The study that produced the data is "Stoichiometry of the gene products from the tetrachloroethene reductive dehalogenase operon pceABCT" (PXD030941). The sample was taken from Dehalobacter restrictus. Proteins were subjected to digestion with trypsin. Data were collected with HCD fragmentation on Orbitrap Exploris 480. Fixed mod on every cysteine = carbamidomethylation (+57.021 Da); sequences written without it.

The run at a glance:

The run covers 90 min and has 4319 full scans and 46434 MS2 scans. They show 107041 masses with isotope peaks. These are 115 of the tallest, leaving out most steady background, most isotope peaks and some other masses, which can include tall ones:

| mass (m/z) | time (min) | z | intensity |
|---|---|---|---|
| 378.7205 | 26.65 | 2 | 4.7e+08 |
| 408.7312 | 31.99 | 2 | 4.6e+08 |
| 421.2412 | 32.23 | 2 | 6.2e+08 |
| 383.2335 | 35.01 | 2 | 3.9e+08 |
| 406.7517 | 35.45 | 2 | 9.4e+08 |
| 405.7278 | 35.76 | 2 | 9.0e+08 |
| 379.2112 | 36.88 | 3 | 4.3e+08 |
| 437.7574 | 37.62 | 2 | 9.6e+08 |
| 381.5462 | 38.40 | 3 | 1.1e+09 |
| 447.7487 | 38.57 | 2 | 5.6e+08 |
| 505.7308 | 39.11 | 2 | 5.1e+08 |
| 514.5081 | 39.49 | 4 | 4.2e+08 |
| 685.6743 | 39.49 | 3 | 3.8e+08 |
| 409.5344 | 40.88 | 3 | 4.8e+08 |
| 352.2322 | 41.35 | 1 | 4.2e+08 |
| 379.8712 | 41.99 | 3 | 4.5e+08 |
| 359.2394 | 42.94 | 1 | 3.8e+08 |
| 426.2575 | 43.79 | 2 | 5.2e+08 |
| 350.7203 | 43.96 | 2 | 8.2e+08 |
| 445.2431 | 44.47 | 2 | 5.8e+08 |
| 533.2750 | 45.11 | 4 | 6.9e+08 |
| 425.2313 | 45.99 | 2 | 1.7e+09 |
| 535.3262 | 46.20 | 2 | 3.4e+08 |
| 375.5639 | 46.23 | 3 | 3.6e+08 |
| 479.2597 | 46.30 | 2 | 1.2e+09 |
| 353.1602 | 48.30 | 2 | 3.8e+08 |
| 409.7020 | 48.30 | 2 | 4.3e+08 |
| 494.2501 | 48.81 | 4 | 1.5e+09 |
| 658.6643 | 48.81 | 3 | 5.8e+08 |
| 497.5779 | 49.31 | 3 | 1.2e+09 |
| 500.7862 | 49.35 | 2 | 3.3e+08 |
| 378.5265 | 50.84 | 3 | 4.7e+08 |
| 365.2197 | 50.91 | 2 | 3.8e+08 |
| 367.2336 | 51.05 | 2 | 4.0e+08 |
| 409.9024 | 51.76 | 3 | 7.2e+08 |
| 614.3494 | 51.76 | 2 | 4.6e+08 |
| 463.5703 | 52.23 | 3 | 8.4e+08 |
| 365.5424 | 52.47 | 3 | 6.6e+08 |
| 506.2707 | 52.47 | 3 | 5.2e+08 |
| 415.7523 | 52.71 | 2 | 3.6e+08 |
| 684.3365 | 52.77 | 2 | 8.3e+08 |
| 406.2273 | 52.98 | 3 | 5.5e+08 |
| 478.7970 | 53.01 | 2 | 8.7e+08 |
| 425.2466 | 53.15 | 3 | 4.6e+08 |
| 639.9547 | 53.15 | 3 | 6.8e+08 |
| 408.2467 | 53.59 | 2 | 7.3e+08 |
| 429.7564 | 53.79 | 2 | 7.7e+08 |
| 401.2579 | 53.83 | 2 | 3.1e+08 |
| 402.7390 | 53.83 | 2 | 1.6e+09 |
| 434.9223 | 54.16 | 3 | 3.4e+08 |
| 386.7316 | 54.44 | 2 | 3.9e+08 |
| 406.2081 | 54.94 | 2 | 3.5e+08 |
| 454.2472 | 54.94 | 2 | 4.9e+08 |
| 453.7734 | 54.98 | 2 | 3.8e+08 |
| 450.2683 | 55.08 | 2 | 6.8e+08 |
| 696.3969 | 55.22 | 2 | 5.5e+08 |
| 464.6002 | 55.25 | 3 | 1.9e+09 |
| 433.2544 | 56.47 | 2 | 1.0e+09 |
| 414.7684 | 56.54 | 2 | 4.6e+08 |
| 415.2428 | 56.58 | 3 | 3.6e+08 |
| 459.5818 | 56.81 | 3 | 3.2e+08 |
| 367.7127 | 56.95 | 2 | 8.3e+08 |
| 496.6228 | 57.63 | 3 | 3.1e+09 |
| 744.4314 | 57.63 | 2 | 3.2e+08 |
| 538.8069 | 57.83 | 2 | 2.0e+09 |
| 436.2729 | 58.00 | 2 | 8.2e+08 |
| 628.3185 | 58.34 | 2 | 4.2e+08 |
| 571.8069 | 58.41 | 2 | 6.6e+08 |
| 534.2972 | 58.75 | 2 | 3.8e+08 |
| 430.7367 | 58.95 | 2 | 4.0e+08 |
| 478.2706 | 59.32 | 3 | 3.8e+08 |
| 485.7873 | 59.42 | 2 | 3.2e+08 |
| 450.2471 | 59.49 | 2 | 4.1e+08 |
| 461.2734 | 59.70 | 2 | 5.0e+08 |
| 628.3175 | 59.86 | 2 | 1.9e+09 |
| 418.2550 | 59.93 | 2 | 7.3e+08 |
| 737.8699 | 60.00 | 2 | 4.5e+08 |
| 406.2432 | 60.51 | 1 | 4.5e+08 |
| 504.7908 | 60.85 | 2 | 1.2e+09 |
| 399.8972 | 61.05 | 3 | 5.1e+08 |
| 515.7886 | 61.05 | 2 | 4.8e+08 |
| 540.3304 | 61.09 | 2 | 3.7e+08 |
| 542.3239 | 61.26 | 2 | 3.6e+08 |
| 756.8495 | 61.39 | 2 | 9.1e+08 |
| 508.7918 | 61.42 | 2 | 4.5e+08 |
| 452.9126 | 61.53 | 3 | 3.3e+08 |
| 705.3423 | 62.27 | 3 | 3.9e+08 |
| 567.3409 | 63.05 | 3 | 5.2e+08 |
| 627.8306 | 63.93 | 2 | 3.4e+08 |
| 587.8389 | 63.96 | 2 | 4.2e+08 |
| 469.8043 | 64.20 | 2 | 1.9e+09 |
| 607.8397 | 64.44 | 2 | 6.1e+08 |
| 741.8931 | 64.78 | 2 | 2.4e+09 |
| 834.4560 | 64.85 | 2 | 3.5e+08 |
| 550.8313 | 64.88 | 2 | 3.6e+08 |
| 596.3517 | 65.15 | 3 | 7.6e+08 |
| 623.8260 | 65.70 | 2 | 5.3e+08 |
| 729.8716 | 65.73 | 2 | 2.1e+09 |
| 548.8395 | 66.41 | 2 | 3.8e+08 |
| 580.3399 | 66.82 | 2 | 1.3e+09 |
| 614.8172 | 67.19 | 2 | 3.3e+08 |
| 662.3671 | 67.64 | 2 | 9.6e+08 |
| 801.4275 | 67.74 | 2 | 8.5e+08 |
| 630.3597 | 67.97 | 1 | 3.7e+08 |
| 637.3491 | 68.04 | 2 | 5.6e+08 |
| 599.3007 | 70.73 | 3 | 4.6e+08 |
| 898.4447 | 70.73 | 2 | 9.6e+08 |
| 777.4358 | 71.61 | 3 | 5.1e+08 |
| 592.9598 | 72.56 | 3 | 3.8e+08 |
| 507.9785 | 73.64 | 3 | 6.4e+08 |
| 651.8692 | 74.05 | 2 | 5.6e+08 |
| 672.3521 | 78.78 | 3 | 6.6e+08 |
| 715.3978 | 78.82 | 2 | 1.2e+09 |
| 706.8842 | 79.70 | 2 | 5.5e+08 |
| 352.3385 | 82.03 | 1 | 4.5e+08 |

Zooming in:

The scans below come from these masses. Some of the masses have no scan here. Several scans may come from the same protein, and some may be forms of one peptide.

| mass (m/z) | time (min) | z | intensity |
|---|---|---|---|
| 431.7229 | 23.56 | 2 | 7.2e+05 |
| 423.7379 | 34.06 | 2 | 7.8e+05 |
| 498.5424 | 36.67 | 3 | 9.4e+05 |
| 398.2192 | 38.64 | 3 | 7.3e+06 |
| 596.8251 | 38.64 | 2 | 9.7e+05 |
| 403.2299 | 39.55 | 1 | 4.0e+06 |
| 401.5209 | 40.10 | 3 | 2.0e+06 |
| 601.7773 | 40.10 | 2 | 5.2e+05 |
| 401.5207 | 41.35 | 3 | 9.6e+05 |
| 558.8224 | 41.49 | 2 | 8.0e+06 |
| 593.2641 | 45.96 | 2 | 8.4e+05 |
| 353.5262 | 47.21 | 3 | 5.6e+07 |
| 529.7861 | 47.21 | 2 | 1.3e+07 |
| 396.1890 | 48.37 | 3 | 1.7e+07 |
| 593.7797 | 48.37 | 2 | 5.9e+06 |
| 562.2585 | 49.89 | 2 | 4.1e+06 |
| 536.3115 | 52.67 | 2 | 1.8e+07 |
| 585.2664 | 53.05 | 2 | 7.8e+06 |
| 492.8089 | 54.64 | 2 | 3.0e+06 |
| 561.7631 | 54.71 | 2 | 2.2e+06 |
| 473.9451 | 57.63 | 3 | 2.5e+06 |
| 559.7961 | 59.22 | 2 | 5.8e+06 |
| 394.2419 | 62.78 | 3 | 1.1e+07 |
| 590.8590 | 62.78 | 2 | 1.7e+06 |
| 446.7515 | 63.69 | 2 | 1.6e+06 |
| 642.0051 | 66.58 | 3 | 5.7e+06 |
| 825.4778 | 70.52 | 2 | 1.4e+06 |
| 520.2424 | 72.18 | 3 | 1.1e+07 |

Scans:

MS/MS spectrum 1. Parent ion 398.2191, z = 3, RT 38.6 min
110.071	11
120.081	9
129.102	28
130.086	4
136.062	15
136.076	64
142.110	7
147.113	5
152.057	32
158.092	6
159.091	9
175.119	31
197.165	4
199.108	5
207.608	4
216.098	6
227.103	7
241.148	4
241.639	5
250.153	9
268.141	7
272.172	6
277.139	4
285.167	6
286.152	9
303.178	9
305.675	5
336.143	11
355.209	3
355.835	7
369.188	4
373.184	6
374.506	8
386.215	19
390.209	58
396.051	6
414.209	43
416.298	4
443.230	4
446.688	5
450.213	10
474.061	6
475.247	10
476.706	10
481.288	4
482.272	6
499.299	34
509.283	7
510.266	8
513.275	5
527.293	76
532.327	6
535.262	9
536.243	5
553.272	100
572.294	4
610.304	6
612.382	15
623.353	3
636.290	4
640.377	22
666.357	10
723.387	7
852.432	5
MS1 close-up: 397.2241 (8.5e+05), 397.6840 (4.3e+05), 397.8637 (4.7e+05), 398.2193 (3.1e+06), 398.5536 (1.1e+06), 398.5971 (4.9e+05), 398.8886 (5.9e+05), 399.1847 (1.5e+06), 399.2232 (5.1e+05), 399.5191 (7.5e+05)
Fragment annotation:
y1 +R 175.119
y2 +Q 303.178
y3 +S 390.209
y4 +Y 553.272
y4^2 277.139
y5 +I 666.357
b2 +QR 285.167
b3 +E 414.209
b3^2 207.608
b4 +I 527.293
b5 +I 640.377
y1-17 158.092
y2-17 286.152
y3-17 373.184
y4-18 535.262
y4-17 536.243
b2-17 268.141
b4-18 509.283
b4-17 510.266
b5-17 623.353
a3 386.215
a4 499.299
a5 612.382
int(SQ) 216.098
Imm-Y 136.076
Best candidate: QREIIYSQR (0.99)
Source protein: Protein translocase subunit SecA (secA, A0A857DLM9)

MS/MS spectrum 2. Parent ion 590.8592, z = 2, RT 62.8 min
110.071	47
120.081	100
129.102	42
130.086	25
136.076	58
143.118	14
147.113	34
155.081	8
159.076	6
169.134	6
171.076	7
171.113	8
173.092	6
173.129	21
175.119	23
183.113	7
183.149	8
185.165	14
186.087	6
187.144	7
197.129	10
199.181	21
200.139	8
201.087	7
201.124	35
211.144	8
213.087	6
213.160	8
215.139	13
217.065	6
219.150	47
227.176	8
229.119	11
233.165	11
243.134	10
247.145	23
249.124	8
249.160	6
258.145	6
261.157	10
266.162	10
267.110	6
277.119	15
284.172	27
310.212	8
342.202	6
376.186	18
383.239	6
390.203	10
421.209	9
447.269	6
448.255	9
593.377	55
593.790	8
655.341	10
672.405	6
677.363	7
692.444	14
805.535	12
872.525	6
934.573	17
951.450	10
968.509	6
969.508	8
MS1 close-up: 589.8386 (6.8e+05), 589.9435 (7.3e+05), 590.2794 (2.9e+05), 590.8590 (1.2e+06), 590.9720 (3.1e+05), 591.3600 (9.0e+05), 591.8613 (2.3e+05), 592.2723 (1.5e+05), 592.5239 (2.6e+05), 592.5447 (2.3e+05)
Fragment annotation:
y1 +K 147.113
y2 +H 284.172
y3 +V 383.239
y5 +PL 593.377
y6 +V 692.444
y7 +L 805.535
y8 +E 934.573
b2 +VF 247.145
b3 +E 376.186
y1-18 129.102
y1-17 130.086
y2-18 266.162
a2 219.150
int(VP-28) 169.134
int(PL-28) 183.149
int(LV-28) 185.165
int(VP) 197.129
int(PL) 211.144
int(LV) 213.160
int(EL-28) 215.139
int(EL) 243.134
int(FE-28) 249.124
int(FE) 277.119
int(LVP) 310.212
int(ELV) 342.202
int(FEL) 390.203
int(PLVH) 447.269
Imm-H 110.071
Imm-F 120.081
Best candidate: VFELVPLVHK (0.99)
Source protein: DUF4445 domain-containing protein (GQ588_13850, A0A857DNQ8)

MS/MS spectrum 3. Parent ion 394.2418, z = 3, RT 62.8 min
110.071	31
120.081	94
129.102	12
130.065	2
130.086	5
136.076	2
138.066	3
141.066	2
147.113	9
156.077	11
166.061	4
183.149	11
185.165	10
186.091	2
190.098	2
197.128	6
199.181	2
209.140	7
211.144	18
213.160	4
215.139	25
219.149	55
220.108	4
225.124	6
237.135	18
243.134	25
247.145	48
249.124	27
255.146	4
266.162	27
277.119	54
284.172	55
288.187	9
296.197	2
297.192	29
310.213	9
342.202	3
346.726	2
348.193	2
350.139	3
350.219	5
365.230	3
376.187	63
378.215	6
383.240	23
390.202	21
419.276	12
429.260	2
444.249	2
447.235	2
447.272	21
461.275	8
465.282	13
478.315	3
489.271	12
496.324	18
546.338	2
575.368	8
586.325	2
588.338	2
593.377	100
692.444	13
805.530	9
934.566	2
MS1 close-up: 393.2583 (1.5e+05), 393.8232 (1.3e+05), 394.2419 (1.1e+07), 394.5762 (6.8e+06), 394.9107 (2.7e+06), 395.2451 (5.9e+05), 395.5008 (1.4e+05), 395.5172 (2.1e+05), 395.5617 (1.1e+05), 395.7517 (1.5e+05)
Same neutral mass as scan 2, in a different charge state and at about the same time. Shared peaks include that scan's b3, y1, y2, y3, y5, y6, y7 and y8.
Fragment annotation:
y1 +K 147.113
y2 +H 284.172
y3 +V 383.240
y4 +L 496.324
y5 +P 593.377
y5^2 297.192
y6 +V 692.444
y6^2 346.726
y7 +L 805.530
y8 +E 934.566
b2 +VF 247.145
b3 +E 376.187
b4 +L 489.271
b5 +V 588.338
y1-18 129.102
y1-17 130.086
y2-18 266.162
y3-18 365.230
y4-18 478.315
a2 219.149
a3 348.193
a4 461.275
int(PL-28) 183.149
int(LV-28) 185.165
int(VP) 197.128
int(VH-28) 209.140
int(PL) 211.144
int(LV) 213.160
int(EL-28) 215.139
int(EL-18) 225.124
int(VH) 237.135
int(EL) 243.134
int(FE-28) 249.124
int(FE) 277.119
int(LVP) 310.213
int(ELV) 342.202
int(LVH) 350.219
int(FEL) 390.202
int(PLVH) 447.272
Imm-H 110.071
Imm-F 120.081
Best candidate: VFELVPLVHK (0.99)
Source protein: DUF4445 domain-containing protein (GQ588_13850, A0A857DNQ8)

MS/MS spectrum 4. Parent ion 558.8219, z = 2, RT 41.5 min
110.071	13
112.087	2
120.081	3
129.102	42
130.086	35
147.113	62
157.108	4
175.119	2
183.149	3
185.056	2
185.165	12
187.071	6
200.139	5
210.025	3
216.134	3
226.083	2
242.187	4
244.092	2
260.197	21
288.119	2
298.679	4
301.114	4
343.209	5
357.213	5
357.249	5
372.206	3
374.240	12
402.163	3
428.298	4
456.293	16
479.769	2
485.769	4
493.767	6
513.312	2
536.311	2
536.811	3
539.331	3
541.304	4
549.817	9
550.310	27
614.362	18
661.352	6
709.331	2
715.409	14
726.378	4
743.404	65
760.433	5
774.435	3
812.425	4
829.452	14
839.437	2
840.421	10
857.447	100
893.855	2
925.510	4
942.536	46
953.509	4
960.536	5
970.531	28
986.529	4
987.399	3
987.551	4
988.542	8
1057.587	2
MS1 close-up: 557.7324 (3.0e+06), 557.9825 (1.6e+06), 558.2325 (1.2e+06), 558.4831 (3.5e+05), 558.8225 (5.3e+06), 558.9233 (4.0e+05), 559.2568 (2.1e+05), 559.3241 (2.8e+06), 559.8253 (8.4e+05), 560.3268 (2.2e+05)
Fragment annotation:
y1 +K 147.113
y2 +L 260.197
y3 +N 374.240
y6 +TGE 661.352
y7 +L 774.435
y9 +SV 960.536
b3 +RSV 343.209
b4 +L 456.293
b6 +TG 614.362
b7 +E 743.404
b7^2 372.206
b8 +N 857.447
b9 +L 970.531
b9^2 485.769
y1-18 129.102
y1-17 130.086
y2-18 242.187
y3-17 357.213
b5-18 539.331
b6-18^2 298.679
b7-17 726.378
b8-18 839.437
b8-17 840.421
b9-17 953.509
a4 428.298
a7 715.409
a8 829.452
a9 942.536
prec-18^2 549.817
prec-17^2 550.310
int(GE) 187.071
int(EN-18) 226.083
int(EN) 244.092
int(TGE) 288.119
int(GEN) 301.114
int(TGEN) 402.163
Imm-R-17 112.087
Best candidate: RSVLTGENLK (0.99)
Source protein: Protein translocase subunit SecA (secA, A0A857DLM9)

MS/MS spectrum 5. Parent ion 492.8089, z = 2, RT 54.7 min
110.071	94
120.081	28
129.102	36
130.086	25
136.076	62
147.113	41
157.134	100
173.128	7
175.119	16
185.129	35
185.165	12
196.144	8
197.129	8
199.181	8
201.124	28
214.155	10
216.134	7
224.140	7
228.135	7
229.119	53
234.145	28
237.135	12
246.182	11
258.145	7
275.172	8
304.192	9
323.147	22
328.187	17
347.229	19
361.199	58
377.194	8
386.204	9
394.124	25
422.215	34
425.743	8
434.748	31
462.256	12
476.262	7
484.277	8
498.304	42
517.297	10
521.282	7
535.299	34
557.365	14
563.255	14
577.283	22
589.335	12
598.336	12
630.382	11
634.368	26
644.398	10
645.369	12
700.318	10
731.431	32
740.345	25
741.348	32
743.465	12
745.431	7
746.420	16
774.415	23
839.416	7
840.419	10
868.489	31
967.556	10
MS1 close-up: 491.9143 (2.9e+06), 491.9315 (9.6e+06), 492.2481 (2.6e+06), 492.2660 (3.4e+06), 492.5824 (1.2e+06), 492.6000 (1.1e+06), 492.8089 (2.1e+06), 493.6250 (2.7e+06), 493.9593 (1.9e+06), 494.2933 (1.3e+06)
Fragment annotation:
y1 +K 147.113
y2 +Q 275.172
y4 +IE 517.297
y5 +L 630.382
y6 +I 743.465
y1-18 129.102
y1-17 130.086
y2-17 258.145
y3-18 386.204
b2-18 224.140
a2 214.155
Best candidate: QIILIEQK (0.90)
Source protein: DUF4445 domain-containing protein (GQ588_13850, A0A857DNQ8)
Likely co-fragmented peptide: GQHVLVVYDDLSK, 3+, precursor 491.60. Ions: y2 234.145, b3 323.147, y3 347.229, b4 422.215, y4 462.256, b5 535.299, y5 577.283, b6 634.368, y6 740.345, y7 839.416

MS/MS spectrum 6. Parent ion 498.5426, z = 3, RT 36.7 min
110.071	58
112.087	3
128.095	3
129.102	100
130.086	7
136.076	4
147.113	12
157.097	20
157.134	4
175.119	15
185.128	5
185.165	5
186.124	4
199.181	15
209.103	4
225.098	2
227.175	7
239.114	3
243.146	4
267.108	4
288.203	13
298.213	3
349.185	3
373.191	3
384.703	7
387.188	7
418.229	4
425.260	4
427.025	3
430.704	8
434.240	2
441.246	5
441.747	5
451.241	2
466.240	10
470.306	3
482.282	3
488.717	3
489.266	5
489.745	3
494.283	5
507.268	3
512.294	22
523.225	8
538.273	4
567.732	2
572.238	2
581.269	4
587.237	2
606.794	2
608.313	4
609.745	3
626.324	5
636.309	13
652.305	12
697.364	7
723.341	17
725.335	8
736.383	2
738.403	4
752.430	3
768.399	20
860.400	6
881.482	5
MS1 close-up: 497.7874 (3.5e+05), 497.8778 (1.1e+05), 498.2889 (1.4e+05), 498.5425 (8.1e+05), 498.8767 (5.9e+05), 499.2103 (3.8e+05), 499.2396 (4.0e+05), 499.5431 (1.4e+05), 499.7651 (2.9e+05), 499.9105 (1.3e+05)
Fragment annotation: nothing assigned
Best candidate: no confident match
Part of the spectrum fits: ILAAHAGVDK, 2+, precursor 497.79. Ions: y1 147.113, b2 227.175, b3 298.213, y4 418.229, y5 489.266, y6 626.324, y7 697.364, y8 768.399, y9 881.482

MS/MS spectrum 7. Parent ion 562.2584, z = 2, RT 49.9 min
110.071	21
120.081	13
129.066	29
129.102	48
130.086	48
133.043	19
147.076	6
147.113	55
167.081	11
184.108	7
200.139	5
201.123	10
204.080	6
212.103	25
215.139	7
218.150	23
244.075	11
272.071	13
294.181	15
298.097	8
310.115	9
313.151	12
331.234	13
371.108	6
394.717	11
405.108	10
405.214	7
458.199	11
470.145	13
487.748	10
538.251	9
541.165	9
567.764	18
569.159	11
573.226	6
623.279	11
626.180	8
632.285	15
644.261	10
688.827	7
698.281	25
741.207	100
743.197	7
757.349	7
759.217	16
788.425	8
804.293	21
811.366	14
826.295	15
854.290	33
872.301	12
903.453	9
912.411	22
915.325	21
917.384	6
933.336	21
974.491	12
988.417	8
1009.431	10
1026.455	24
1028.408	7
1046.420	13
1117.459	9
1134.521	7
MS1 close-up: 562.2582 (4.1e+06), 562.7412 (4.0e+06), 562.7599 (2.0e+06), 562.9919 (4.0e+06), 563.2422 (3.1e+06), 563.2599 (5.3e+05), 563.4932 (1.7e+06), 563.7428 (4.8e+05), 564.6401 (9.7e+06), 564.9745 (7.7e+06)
Fragment annotation: nothing assigned
Best candidate: no confident match

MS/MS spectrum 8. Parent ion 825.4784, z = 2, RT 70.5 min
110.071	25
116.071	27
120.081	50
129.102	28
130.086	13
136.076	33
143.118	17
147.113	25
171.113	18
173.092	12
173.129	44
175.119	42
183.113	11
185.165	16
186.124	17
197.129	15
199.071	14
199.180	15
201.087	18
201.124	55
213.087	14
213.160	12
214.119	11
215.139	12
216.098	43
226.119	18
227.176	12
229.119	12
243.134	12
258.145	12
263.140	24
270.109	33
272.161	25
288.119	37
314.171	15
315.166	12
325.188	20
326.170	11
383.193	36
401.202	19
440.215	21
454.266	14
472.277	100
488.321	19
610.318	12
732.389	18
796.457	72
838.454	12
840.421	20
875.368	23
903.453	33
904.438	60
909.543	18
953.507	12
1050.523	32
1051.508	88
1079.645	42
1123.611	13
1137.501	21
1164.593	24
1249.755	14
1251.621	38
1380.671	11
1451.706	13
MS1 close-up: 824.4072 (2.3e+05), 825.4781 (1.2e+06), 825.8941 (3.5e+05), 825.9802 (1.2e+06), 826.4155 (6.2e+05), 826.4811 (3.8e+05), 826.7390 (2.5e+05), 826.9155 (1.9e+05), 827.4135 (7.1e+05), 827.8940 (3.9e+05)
Fragment annotation:
y1 +K 147.113
y4 +PVE 472.277
y7 +PQV 796.457
y8 +L 909.543
y10 +GL 1079.645
y12 +GI 1249.755
b3 +ESA 288.119
b4 +L 401.202
y1-18 129.102
y1-17 130.086
y2-18 258.145
y4-18 454.266
b2-18 199.071
b3-18 270.109
b4-18 383.193
b5-18 440.215
b7-18 610.318
int(SAL) 272.161
int(PQV) 325.188
int(PVE) 326.170
Best candidate: ESALGIGLLPQVPVEK (0.90)
Source protein: DUF4445 domain-containing protein (GQ588_13850, A0A857DNQ8)

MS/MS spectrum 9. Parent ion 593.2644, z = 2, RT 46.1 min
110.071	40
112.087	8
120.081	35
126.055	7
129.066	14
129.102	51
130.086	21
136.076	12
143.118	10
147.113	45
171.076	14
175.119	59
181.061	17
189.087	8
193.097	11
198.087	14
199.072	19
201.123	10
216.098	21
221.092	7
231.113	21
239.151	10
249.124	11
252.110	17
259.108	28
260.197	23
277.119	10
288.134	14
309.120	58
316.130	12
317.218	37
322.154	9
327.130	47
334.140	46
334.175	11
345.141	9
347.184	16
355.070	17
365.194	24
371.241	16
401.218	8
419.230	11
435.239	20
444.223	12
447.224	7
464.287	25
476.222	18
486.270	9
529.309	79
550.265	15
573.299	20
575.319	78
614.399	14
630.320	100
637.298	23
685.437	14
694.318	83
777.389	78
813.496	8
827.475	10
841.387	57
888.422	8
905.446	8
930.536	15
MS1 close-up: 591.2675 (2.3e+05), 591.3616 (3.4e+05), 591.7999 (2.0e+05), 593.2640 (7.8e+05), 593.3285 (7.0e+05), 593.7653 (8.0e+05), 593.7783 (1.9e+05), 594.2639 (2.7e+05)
Fragment annotation:
y1 +R 175.119
y2 +M[Oxidation] 322.154
y3 +L 435.239
y4 +D 550.265
y5 +S 637.298
y6 +G 694.318
y7 +F 841.387
b3 +ESQ 345.141
y3-64 371.241
y4-64 486.270
y5-64 573.299
y6-64 630.320
y7-64 777.389
y8-64 905.446
y8-18^2 476.222
b2-18 199.072
b3-18 327.130
a2 189.087
Imm-R-17 112.087
Imm-F 120.081
Best candidate: ESQFGSDLM[Oxidation]R (0.99)
Source protein: Protein translocase subunit SecA (secA, A0A857DLM9)

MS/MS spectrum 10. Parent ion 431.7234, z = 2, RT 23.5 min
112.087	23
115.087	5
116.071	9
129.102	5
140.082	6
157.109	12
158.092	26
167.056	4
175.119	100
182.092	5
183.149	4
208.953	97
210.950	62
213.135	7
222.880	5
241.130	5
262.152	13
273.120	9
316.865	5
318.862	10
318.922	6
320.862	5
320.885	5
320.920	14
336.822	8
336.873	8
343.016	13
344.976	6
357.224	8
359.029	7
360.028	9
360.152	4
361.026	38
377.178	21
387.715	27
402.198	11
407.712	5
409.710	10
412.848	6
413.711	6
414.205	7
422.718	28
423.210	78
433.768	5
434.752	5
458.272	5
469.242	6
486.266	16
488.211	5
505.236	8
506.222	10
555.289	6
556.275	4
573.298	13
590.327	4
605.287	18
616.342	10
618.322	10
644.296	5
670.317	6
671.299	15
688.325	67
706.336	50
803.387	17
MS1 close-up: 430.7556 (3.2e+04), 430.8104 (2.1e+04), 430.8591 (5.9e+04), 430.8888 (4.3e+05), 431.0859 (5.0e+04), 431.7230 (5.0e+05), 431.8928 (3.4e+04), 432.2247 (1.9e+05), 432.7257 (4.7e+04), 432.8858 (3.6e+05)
Fragment annotation:
y1 +R 175.119
y3 +SD 377.178
y4 +E 506.222
y5 +V 605.287
y6 +T 706.336
b3 +RTV 357.224
b4 +E 486.266
b5 +S 573.298
b6 +D 688.325
y1-18 157.109
y1-17 158.092
y2-17 273.120
y3-17 360.152
y4-18 488.211
b2-17 241.130
b4-17 469.242
b5-18 555.289
b5-17 556.275
b6-18 670.317
b6-17 671.299
a4 458.272
prec-18^2 422.718
prec-17^2 423.210
Imm-R-17 112.087
Best candidate: RTVESDR (0.99)
Source protein: DUF4445 domain-containing protein (GQ588_13850, A0A857DNQ8)

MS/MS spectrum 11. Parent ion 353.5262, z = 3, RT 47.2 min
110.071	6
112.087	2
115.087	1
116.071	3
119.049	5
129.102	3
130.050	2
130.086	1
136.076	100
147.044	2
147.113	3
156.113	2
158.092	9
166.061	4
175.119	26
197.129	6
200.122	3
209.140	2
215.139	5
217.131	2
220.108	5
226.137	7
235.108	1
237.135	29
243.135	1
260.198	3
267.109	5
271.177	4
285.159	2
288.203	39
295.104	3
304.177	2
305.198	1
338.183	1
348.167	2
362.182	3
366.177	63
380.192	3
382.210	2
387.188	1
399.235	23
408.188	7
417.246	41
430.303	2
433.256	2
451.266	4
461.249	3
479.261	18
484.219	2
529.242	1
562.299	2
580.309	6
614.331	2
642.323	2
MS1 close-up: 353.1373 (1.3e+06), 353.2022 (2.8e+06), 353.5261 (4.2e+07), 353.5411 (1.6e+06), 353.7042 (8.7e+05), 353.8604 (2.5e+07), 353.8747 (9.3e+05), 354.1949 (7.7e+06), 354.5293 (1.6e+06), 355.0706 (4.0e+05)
Fragment annotation:
y1 +R 175.119
y2 +I 288.203
y3 +E 417.246
y4 +Y 580.309
b2 +VH 237.135
b3 +E 366.177
b4 +L 479.261
b5 +Y 642.323
y1-17 158.092
y2-17 271.177
y3-18 399.235
y3-18^2 200.122
y4-18 562.299
b3-18 348.167
b4-18 461.249
a2 209.140
a3 338.183
a4 451.266
a5 614.331
int(EL-28) 215.139
int(EL) 243.135
int(HE) 267.109
int(HEL-18) 362.182
int(HEL) 380.192
Imm-H 110.071
Imm-R-17 112.087
Imm-Y 136.076
Best candidate: VHELYEIR (0.99)
Source protein: Protein translocase subunit SecA (secA, A0A857DLM9)

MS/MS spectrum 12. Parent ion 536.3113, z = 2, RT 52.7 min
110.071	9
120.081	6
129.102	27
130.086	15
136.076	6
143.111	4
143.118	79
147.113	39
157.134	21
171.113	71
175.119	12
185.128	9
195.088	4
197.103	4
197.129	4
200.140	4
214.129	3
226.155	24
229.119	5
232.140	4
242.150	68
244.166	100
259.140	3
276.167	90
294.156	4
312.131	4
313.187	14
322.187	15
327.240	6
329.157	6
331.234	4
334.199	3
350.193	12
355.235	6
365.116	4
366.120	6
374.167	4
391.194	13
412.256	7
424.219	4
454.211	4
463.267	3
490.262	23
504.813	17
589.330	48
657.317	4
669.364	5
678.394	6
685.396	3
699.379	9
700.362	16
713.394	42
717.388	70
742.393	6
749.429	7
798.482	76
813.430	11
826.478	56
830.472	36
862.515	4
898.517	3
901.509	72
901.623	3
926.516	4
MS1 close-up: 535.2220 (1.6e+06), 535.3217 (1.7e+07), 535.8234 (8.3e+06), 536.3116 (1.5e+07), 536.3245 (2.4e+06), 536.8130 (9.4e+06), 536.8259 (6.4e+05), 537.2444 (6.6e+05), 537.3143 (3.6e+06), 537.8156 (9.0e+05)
Fragment annotation:
y1 +R 175.119
y2 +T 276.167
y3 +D 391.194
y4 +V 490.262
y5 +V 589.330
y6 +Q 717.388
y7 +L 830.472
y8 +A 901.509
b2 +AV 171.113
b3 +A 242.150
b4 +L 355.235
y2-17 259.140
y3-17 374.167
y6-18 699.379
y6-17 700.362
y6-18^2 350.193
a2 143.118
a4 327.240
int(AL-28) 157.134
int(AL) 185.128
int(ALQ) 313.187
int(VALQ) 412.256
Best candidate: AVALQVVDTR (0.99)
Source protein: Protein translocase subunit SecA (secA, A0A857DLM9)
Likely co-fragmented peptide: RLPM[Oxidation]LDAIK, 2+, precursor 536.81. Ions: y1 147.113, y3 331.234, b6 742.393, b7 813.430, b8 926.516

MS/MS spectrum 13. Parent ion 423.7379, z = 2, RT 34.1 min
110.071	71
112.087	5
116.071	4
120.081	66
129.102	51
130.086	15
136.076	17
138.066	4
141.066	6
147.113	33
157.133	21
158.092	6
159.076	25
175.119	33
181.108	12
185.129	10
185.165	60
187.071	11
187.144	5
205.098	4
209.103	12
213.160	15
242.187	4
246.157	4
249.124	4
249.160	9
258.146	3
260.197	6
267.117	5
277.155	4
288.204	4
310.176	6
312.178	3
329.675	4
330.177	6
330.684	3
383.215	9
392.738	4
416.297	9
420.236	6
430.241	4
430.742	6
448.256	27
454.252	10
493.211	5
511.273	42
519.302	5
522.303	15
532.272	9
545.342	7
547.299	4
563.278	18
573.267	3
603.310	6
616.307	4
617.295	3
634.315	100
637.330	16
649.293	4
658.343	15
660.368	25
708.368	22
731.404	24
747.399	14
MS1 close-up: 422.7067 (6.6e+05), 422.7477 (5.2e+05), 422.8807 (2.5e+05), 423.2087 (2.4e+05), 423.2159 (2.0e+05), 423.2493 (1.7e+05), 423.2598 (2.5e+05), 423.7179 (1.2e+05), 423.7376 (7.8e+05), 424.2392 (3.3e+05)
Fragment annotation:
y1 +R 175.119
y2 +A 246.157
y4 +TT 448.256
y5 +D 563.278
y6 +A 634.315
y7 +I 747.399
b2 +VI 213.160
y1-17 158.092
y3-17 330.177
y4-18 430.241
y6-18 616.307
y6-17 617.295
a2 185.165
Imm-R-17 112.087
Best candidate: VIADTTAR (0.99)
Source protein: Protein translocase subunit SecA (secA, A0A857DLM9)

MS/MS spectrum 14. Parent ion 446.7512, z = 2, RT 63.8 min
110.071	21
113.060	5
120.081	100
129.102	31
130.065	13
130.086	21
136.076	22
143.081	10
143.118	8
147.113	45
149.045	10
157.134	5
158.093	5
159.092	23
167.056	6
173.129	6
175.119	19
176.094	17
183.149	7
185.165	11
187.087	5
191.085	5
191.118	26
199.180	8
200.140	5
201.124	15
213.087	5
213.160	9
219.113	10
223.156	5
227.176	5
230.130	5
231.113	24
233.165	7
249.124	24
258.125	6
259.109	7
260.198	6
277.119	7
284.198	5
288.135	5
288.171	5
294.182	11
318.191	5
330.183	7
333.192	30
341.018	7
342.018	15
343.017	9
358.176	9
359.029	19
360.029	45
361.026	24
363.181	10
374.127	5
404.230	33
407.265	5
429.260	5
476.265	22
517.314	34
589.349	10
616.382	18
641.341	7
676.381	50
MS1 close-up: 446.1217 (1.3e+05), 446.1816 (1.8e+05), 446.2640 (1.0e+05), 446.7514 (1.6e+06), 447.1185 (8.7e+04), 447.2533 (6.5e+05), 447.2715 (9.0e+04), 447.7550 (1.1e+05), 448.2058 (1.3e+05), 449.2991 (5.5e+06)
Fragment annotation:
y1 +K 147.113
y2 +W 333.192
y3 +A 404.230
y4 +L 517.314
y5 +V 616.382
b2 +EF 277.119
y1-18 129.102
y1-17 130.086
b2-18 259.109
b3-18 358.176
a2 249.124
int(VLA) 284.198
Imm-F 120.081
Imm-W 159.092
Best candidate: EFVLAWK (0.90)
Source protein: DUF4445 domain-containing protein (GQ588_13850, A0A857DNQ8)

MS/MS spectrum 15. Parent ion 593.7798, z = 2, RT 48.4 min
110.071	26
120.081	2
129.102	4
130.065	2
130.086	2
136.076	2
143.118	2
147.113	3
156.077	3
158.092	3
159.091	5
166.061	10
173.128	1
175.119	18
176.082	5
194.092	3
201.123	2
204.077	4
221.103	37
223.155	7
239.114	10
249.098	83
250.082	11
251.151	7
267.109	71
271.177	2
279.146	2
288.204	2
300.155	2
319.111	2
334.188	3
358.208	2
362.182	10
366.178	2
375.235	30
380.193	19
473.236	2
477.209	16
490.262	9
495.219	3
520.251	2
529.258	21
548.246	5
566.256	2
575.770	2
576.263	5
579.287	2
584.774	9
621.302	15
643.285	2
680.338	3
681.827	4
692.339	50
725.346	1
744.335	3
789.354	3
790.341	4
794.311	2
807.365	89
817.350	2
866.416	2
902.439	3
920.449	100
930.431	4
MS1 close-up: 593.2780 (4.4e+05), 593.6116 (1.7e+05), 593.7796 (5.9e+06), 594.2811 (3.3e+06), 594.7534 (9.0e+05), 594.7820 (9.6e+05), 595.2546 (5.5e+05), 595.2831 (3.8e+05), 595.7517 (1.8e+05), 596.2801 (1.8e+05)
Fragment annotation:
y1 +R 175.119
y2 +L 288.204
y3 +S 375.235
y4 +D 490.262
y5 +M 621.302
y6 +A 692.339
y7 +D 807.365
y8 +L 920.449
y9^2 +H 529.258
b2 +EH 267.109
b3 +L 380.193
b4 +D 495.219
b5 +A 566.256
y1-17 158.092
y2-17 271.177
y3-17 358.208
y4-17 473.236
y7-18 789.354
y7-17 790.341
y8-18 902.439
y9-18^2 520.251
b2-18 249.098
b3-18 362.182
b4-18 477.209
b5-18 548.246
b7-18 794.311
a2 239.114
prec-18^2 584.774
int(SL-28) 173.128
int(SL) 201.123
int(HL-28) 223.155
int(HL) 251.151
int(LDA) 300.155
int(HLD) 366.178
Imm-H 110.071
Best candidate: EHLDAMDSLR (0.99)
Source protein: Protein translocase subunit SecA (secA, A0A857DLM9)

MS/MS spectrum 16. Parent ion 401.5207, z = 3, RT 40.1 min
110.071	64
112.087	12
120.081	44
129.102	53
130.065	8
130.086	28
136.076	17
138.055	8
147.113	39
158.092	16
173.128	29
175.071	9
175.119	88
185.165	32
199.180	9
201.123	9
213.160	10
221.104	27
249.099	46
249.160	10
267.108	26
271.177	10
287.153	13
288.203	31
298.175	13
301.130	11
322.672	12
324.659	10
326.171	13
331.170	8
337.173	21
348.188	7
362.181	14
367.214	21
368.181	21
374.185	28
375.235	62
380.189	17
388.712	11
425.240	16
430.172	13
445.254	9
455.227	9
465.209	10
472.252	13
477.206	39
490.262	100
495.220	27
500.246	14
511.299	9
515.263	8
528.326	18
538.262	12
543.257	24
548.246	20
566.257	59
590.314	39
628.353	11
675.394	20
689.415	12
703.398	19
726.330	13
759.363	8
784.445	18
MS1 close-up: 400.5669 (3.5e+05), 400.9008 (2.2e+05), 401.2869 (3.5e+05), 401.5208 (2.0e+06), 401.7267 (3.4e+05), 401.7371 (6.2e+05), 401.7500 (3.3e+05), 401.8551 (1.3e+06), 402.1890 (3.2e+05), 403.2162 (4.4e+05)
Against scan 15, the neutral mass is about 16.00 Da heavier. Shared peaks include scan 15's b2, b3, b4, b5, y1, y2, y3 and y4.
Fragment annotation:
y1 +R 175.119
y2 +L 288.203
y3 +S 375.235
y4 +D 490.262
b2 +EH 267.108
b3 +L 380.189
b4 +D 495.220
b5 +A 566.257
y1-17 158.092
y2-17 271.177
y4-18 472.252
y7-64 759.363
b2-18 249.099
b3-18 362.181
b4-18 477.206
b5-18 548.246
a5 538.262
int(SL-28) 173.128
int(SL) 201.123
Imm-H 110.071
Imm-R-17 112.087
Best candidate: EHLDAM[Oxidation]DSLR (0.99)
Source protein: Protein translocase subunit SecA (secA, A0A857DLM9)

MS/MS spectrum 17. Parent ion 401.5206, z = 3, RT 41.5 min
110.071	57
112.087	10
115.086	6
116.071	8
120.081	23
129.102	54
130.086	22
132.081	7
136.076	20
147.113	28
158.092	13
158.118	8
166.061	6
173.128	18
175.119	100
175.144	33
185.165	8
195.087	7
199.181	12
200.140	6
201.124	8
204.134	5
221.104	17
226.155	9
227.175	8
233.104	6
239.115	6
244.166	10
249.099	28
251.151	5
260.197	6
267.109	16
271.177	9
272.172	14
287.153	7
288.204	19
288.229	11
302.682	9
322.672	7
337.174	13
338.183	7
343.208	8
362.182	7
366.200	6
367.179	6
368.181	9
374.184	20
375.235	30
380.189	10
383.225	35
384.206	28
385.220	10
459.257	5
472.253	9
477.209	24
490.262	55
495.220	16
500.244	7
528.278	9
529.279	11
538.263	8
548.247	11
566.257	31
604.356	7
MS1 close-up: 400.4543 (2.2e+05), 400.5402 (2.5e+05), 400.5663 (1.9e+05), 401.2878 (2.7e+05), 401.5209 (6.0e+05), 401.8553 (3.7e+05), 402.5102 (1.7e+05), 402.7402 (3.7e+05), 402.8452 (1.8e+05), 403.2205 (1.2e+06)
Same precursor as scan 16. Shared peaks include that scan's b2, b3, b4, b5, y1, y2, y3 and y4.
Fragment annotation:
y1 +R 175.119
y2 +L 288.204
y3 +S 375.235
y4 +D 490.262
b2 +EH 267.109
b3 +L 380.189
b4 +D 495.220
b5 +A 566.257
y1-17 158.092
y2-17 271.177
y4-18 472.253
b2-18 249.099
b3-18 362.182
b4-18 477.209
b5-18 548.247
a2 239.115
a5 538.263
int(SL-28) 173.128
int(SL) 201.124
int(HL) 251.151
Imm-H 110.071
Imm-R-17 112.087
Best candidate: EHLDAM[Oxidation]DSLR (0.99)
Source protein: Protein translocase subunit SecA (secA, A0A857DLM9)

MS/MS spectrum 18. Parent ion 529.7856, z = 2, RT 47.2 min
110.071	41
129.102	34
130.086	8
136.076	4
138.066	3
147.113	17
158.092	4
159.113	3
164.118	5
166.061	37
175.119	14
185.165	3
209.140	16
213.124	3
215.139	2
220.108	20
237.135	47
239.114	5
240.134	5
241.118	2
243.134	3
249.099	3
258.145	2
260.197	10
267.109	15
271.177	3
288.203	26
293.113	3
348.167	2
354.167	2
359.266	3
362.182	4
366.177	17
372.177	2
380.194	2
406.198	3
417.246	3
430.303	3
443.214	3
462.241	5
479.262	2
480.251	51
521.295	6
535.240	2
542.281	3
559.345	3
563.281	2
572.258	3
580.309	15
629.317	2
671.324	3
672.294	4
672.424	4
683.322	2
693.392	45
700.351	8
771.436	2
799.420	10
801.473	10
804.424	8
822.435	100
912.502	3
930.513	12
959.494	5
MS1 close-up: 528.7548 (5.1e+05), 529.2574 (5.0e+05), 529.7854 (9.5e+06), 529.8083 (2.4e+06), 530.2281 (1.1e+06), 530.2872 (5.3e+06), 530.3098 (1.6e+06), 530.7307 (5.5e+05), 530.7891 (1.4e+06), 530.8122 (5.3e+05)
Same neutral mass as scan 11, in a different charge state and at about the same time. Recurring here: that scan's b2, b3, b4, y1, y2, y3 and y4.
Fragment annotation:
y1 +R 175.119
y2 +I 288.203
y3 +E 417.246
y4 +Y 580.309
y5 +L 693.392
y6 +E 822.435
y7 +H 959.494
y7^2 480.251
b2 +VH 237.135
b3 +E 366.177
b4 +L 479.262
b4^2 240.134
y1-17 158.092
y2-17 271.177
y4-17 563.281
y6-18 804.424
b3-18 348.167
a2 209.140
int(EL-28) 215.139
int(HE-28) 239.114
int(EL) 243.134
int(HE-18) 249.099
int(HE) 267.109
int(YE) 293.113
int(HEL-18) 362.182
int(HEL) 380.194
int(ELY) 406.198
int(ELYE) 535.240
Imm-H 110.071
Imm-Y 136.076
Best candidate: VHELYEIR (0.99)
Source protein: Protein translocase subunit SecA (secA, A0A857DLM9)
Likely co-fragmented peptide: KEEIEAVLK, 2+, precursor 529.81. Ions: y1 147.113, b2 258.145, y2 260.197, y3 359.266, y4 430.303, y5 559.345, b5 629.317, b6 700.351, b7 799.420, y7 801.473, b8 912.502, y8 930.513

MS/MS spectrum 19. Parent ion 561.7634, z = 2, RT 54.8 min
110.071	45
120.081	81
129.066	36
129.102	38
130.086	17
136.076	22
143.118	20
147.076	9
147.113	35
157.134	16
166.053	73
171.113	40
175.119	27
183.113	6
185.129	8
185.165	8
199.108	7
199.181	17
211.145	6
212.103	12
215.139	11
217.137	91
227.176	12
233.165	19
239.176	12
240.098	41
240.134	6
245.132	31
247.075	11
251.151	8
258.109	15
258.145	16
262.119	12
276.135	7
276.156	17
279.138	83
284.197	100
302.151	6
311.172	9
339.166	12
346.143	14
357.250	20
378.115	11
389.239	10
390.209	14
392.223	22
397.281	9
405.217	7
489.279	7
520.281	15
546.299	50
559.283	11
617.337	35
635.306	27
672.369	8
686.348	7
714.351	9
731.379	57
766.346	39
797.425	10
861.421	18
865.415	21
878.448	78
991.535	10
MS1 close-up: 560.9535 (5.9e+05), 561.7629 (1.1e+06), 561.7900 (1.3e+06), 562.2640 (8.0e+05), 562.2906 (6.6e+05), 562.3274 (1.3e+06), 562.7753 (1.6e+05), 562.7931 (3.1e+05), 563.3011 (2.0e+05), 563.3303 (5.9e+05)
Fragment annotation:
y1 +K 147.113
y2 +E 276.156
y3 +I 389.239
y4 +M 520.281
y5 +D 635.306
y6 +M 766.346
y7 +V 865.415
b2 +EQ 258.109
y1-18 129.102
y1-17 130.086
y2-18 258.145
b2-18 240.098
b3-18 339.166
Best candidate: EQVMDMIEK (0.99)
Source protein: Protein translocase subunit SecA (secA, A0A857DLM9)

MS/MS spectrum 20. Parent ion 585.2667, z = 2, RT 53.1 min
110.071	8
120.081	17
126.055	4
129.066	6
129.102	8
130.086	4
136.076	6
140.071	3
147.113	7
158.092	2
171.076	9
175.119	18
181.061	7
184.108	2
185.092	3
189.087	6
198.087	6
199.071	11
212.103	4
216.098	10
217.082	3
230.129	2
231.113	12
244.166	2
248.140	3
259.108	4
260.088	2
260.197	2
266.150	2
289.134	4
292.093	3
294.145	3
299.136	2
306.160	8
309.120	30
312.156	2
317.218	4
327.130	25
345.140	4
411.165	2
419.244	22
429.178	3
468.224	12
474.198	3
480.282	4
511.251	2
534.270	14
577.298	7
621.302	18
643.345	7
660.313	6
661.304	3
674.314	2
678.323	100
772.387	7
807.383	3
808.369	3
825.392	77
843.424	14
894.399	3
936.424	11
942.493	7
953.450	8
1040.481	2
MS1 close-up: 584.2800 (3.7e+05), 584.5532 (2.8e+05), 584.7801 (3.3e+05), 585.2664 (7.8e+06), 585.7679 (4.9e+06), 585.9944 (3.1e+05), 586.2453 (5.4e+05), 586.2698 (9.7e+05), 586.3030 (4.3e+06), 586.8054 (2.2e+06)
Against scan 9, the neutral mass is about 16.00 Da lighter. The peaks in common include that scan's b3 and y1. Moved by the same mass: that scan's y2 to 306.160, y3 to 419.244, y4 to 534.270, y5 to 621.302, y6 to 678.323.
Fragment annotation:
y1 +R 175.119
y2 +M 306.160
y3 +L 419.244
y4 +D 534.270
y5 +S 621.302
y6 +G 678.323
y7 +F 825.392
y8 +Q 953.450
y9 +S 1040.481
b2 +ES 217.082
b3 +Q 345.140
y1-17 158.092
y2-17 289.134
y6-18 660.313
y6-17 661.304
y7-18 807.383
y7-17 808.369
y8-17 936.424
y8-18^2 468.224
b2-18 199.071
b3-18 327.130
b4-18 474.198
a2 189.087
int(SQ-18) 198.087
int(SQ) 216.098
int(GSD) 260.088
Imm-F 120.081
Best candidate: ESQFGSDLMR (0.99)
Source protein: Protein translocase subunit SecA (secA, A0A857DLM9)

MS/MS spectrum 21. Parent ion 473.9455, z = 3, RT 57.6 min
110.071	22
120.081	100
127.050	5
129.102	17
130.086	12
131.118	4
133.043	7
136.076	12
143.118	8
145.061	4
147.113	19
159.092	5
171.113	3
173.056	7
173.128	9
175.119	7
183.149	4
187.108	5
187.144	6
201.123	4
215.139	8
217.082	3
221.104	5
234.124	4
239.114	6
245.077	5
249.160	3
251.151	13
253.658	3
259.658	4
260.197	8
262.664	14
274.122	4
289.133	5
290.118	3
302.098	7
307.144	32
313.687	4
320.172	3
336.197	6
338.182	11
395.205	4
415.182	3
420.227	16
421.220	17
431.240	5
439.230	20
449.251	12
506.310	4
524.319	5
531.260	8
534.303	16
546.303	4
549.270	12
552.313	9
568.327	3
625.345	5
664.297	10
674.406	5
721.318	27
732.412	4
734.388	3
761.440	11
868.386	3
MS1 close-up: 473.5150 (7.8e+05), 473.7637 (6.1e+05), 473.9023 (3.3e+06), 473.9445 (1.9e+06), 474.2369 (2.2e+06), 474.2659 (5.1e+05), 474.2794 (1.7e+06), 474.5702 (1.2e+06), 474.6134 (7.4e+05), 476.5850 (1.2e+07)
Fragment annotation: nothing assigned
Best candidate: unassigned
Part of the spectrum fits: SLHTLFGDELCK, 3+, precursor 473.90. Ions: y1 147.113, b2 201.123, y2 307.144, b3 338.182, y3 420.227, b4 439.230, y4 549.270, b5 552.313, y5 664.297, y6 721.318, y7 868.386

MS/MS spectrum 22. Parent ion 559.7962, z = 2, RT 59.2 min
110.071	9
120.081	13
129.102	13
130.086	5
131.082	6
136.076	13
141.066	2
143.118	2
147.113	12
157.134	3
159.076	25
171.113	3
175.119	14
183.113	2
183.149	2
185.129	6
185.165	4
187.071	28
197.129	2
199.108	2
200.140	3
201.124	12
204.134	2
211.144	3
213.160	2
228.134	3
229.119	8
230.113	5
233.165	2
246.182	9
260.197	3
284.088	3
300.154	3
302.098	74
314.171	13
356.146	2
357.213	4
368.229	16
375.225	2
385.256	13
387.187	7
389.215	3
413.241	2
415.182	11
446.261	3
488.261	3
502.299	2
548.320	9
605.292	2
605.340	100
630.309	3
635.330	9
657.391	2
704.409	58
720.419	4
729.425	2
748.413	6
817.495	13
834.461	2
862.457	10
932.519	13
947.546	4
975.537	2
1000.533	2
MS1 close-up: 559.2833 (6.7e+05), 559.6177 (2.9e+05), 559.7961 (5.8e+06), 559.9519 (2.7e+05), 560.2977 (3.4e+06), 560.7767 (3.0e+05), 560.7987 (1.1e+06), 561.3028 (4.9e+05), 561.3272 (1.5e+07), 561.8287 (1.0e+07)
Fragment annotation:
y1 +R 175.119
y3 +PL 385.256
y4 +Y 548.320
y5 +G 605.340
y6 +V 704.409
y7 +L 817.495
y8 +D 932.519
b2 +DA 187.071
b3 +D 302.098
b4 +L 415.182
y3-17 368.229
b3-18 284.088
a2 159.076
a4 387.187
int(PL-28) 183.149
int(LV-28) 185.165
int(DL-28) 201.124
int(PL) 211.144
int(LV) 213.160
int(DL) 229.119
int(ADL) 300.154
Imm-Y 136.076
Best candidate: DADLVGYPLR (0.99)

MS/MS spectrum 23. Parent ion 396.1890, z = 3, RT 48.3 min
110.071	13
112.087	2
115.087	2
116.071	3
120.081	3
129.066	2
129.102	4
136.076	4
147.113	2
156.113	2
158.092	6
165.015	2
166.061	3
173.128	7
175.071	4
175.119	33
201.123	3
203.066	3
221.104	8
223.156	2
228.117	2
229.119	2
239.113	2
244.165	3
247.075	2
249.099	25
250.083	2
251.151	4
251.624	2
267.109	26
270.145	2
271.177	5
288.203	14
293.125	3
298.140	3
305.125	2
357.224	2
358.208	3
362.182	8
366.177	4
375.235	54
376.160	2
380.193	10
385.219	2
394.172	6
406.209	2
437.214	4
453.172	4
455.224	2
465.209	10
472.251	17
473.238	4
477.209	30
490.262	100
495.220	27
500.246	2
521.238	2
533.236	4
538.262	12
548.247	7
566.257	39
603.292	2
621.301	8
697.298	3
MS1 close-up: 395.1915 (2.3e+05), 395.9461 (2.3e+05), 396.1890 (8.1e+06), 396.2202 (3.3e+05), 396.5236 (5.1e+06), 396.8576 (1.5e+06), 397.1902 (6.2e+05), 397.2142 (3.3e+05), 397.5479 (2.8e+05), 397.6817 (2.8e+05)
Same neutral mass as scan 15, in a different charge state and at about the same time. The peaks in common include that scan's b3, b4, b5, y1, y2, y3, y4 and y5.
Fragment annotation:
y1 +R 175.119
y2 +L 288.203
y3 +S 375.235
y4 +D 490.262
y5 +M 621.301
b2 +EH 267.109
b3 +L 380.193
b4 +D 495.220
b5 +A 566.257
b6 +M 697.298
y1-17 158.092
y2-17 271.177
y3-18 357.224
y3-17 358.208
y4-18 472.251
y4-17 473.238
y5-18 603.292
b2-18 249.099
b3-18 362.182
b4-18 477.209
b5-18 548.247
a2 239.113
a5 538.262
int(SL-28) 173.128
int(DS-28) 175.071
int(SL) 201.123
int(DS) 203.066
int(HL-28) 223.156
int(LD) 229.119
int(MD) 247.075
int(HL) 251.151
int(HLD) 366.177
int(HLDA) 437.214
Imm-H 110.071
Imm-R-17 112.087
Best candidate: EHLDAMDSLR (0.99)
Source protein: Protein translocase subunit SecA (secA, A0A857DLM9)

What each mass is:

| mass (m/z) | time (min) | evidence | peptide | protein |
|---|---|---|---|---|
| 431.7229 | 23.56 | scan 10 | RTVESDR | DUF4445 domain-containing protein (A0A857DNQ8) |
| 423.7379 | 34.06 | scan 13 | VIADTTAR | secA |
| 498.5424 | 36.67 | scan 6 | unlabelled | - |
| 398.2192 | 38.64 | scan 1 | QREIIYSQR | secA |
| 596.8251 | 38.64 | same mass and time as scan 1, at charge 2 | QREIIYSQR | secA |
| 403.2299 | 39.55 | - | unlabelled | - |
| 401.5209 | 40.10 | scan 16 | EHLDAM[Oxidation]DSLR | secA |
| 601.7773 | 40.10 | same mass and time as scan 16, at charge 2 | EHLDAM[Oxidation]DSLR | secA |
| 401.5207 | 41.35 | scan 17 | EHLDAM[Oxidation]DSLR | secA |
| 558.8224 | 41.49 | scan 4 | RSVLTGENLK | secA |
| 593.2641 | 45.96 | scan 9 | ESQFGSDLM[Oxidation]R | secA |
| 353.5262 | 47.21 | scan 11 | VHELYEIR | secA |
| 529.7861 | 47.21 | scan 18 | VHELYEIR | secA |
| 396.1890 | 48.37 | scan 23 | EHLDAMDSLR | secA |
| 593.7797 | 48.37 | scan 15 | EHLDAMDSLR | secA |
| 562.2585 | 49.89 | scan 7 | unlabelled | - |
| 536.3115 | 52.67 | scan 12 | AVALQVVDTR | secA |
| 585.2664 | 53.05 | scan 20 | ESQFGSDLMR | secA |
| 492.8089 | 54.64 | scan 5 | QIILIEQK | DUF4445 domain-containing protein (A0A857DNQ8) |
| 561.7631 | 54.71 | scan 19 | EQVMDMIEK | secA |
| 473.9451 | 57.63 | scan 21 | unlabelled | - |
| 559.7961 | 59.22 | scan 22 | DADLVGYPLR | - |
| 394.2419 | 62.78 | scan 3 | VFELVPLVHK | DUF4445 domain-containing protein (A0A857DNQ8) |
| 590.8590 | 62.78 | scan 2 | VFELVPLVHK | DUF4445 domain-containing protein (A0A857DNQ8) |
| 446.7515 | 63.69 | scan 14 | EFVLAWK | DUF4445 domain-containing protein (A0A857DNQ8) |
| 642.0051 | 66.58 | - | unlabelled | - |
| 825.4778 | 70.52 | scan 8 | ESALGIGLLPQVPVEK | DUF4445 domain-containing protein (A0A857DNQ8) |
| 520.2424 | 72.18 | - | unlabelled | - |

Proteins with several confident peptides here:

- Scans 1, 4, 9, 11, 12, 13, 15, 16, 17, 18, 19, 20 and 23: 8 peptides of Protein translocase subunit SecA (secA, A0A857DLM9). These scans cover residues 605-640, 691-708, 713-722 and 725-734 of its 836 residues.
- Scans 2, 3, 5, 8, 10 and 14: 5 peptides of DUF4445 domain-containing protein (GQ588_13850, A0A857DNQ8). These scans cover residues 97-111, 126-135, 495-501 and 560-575 of its 632 residues.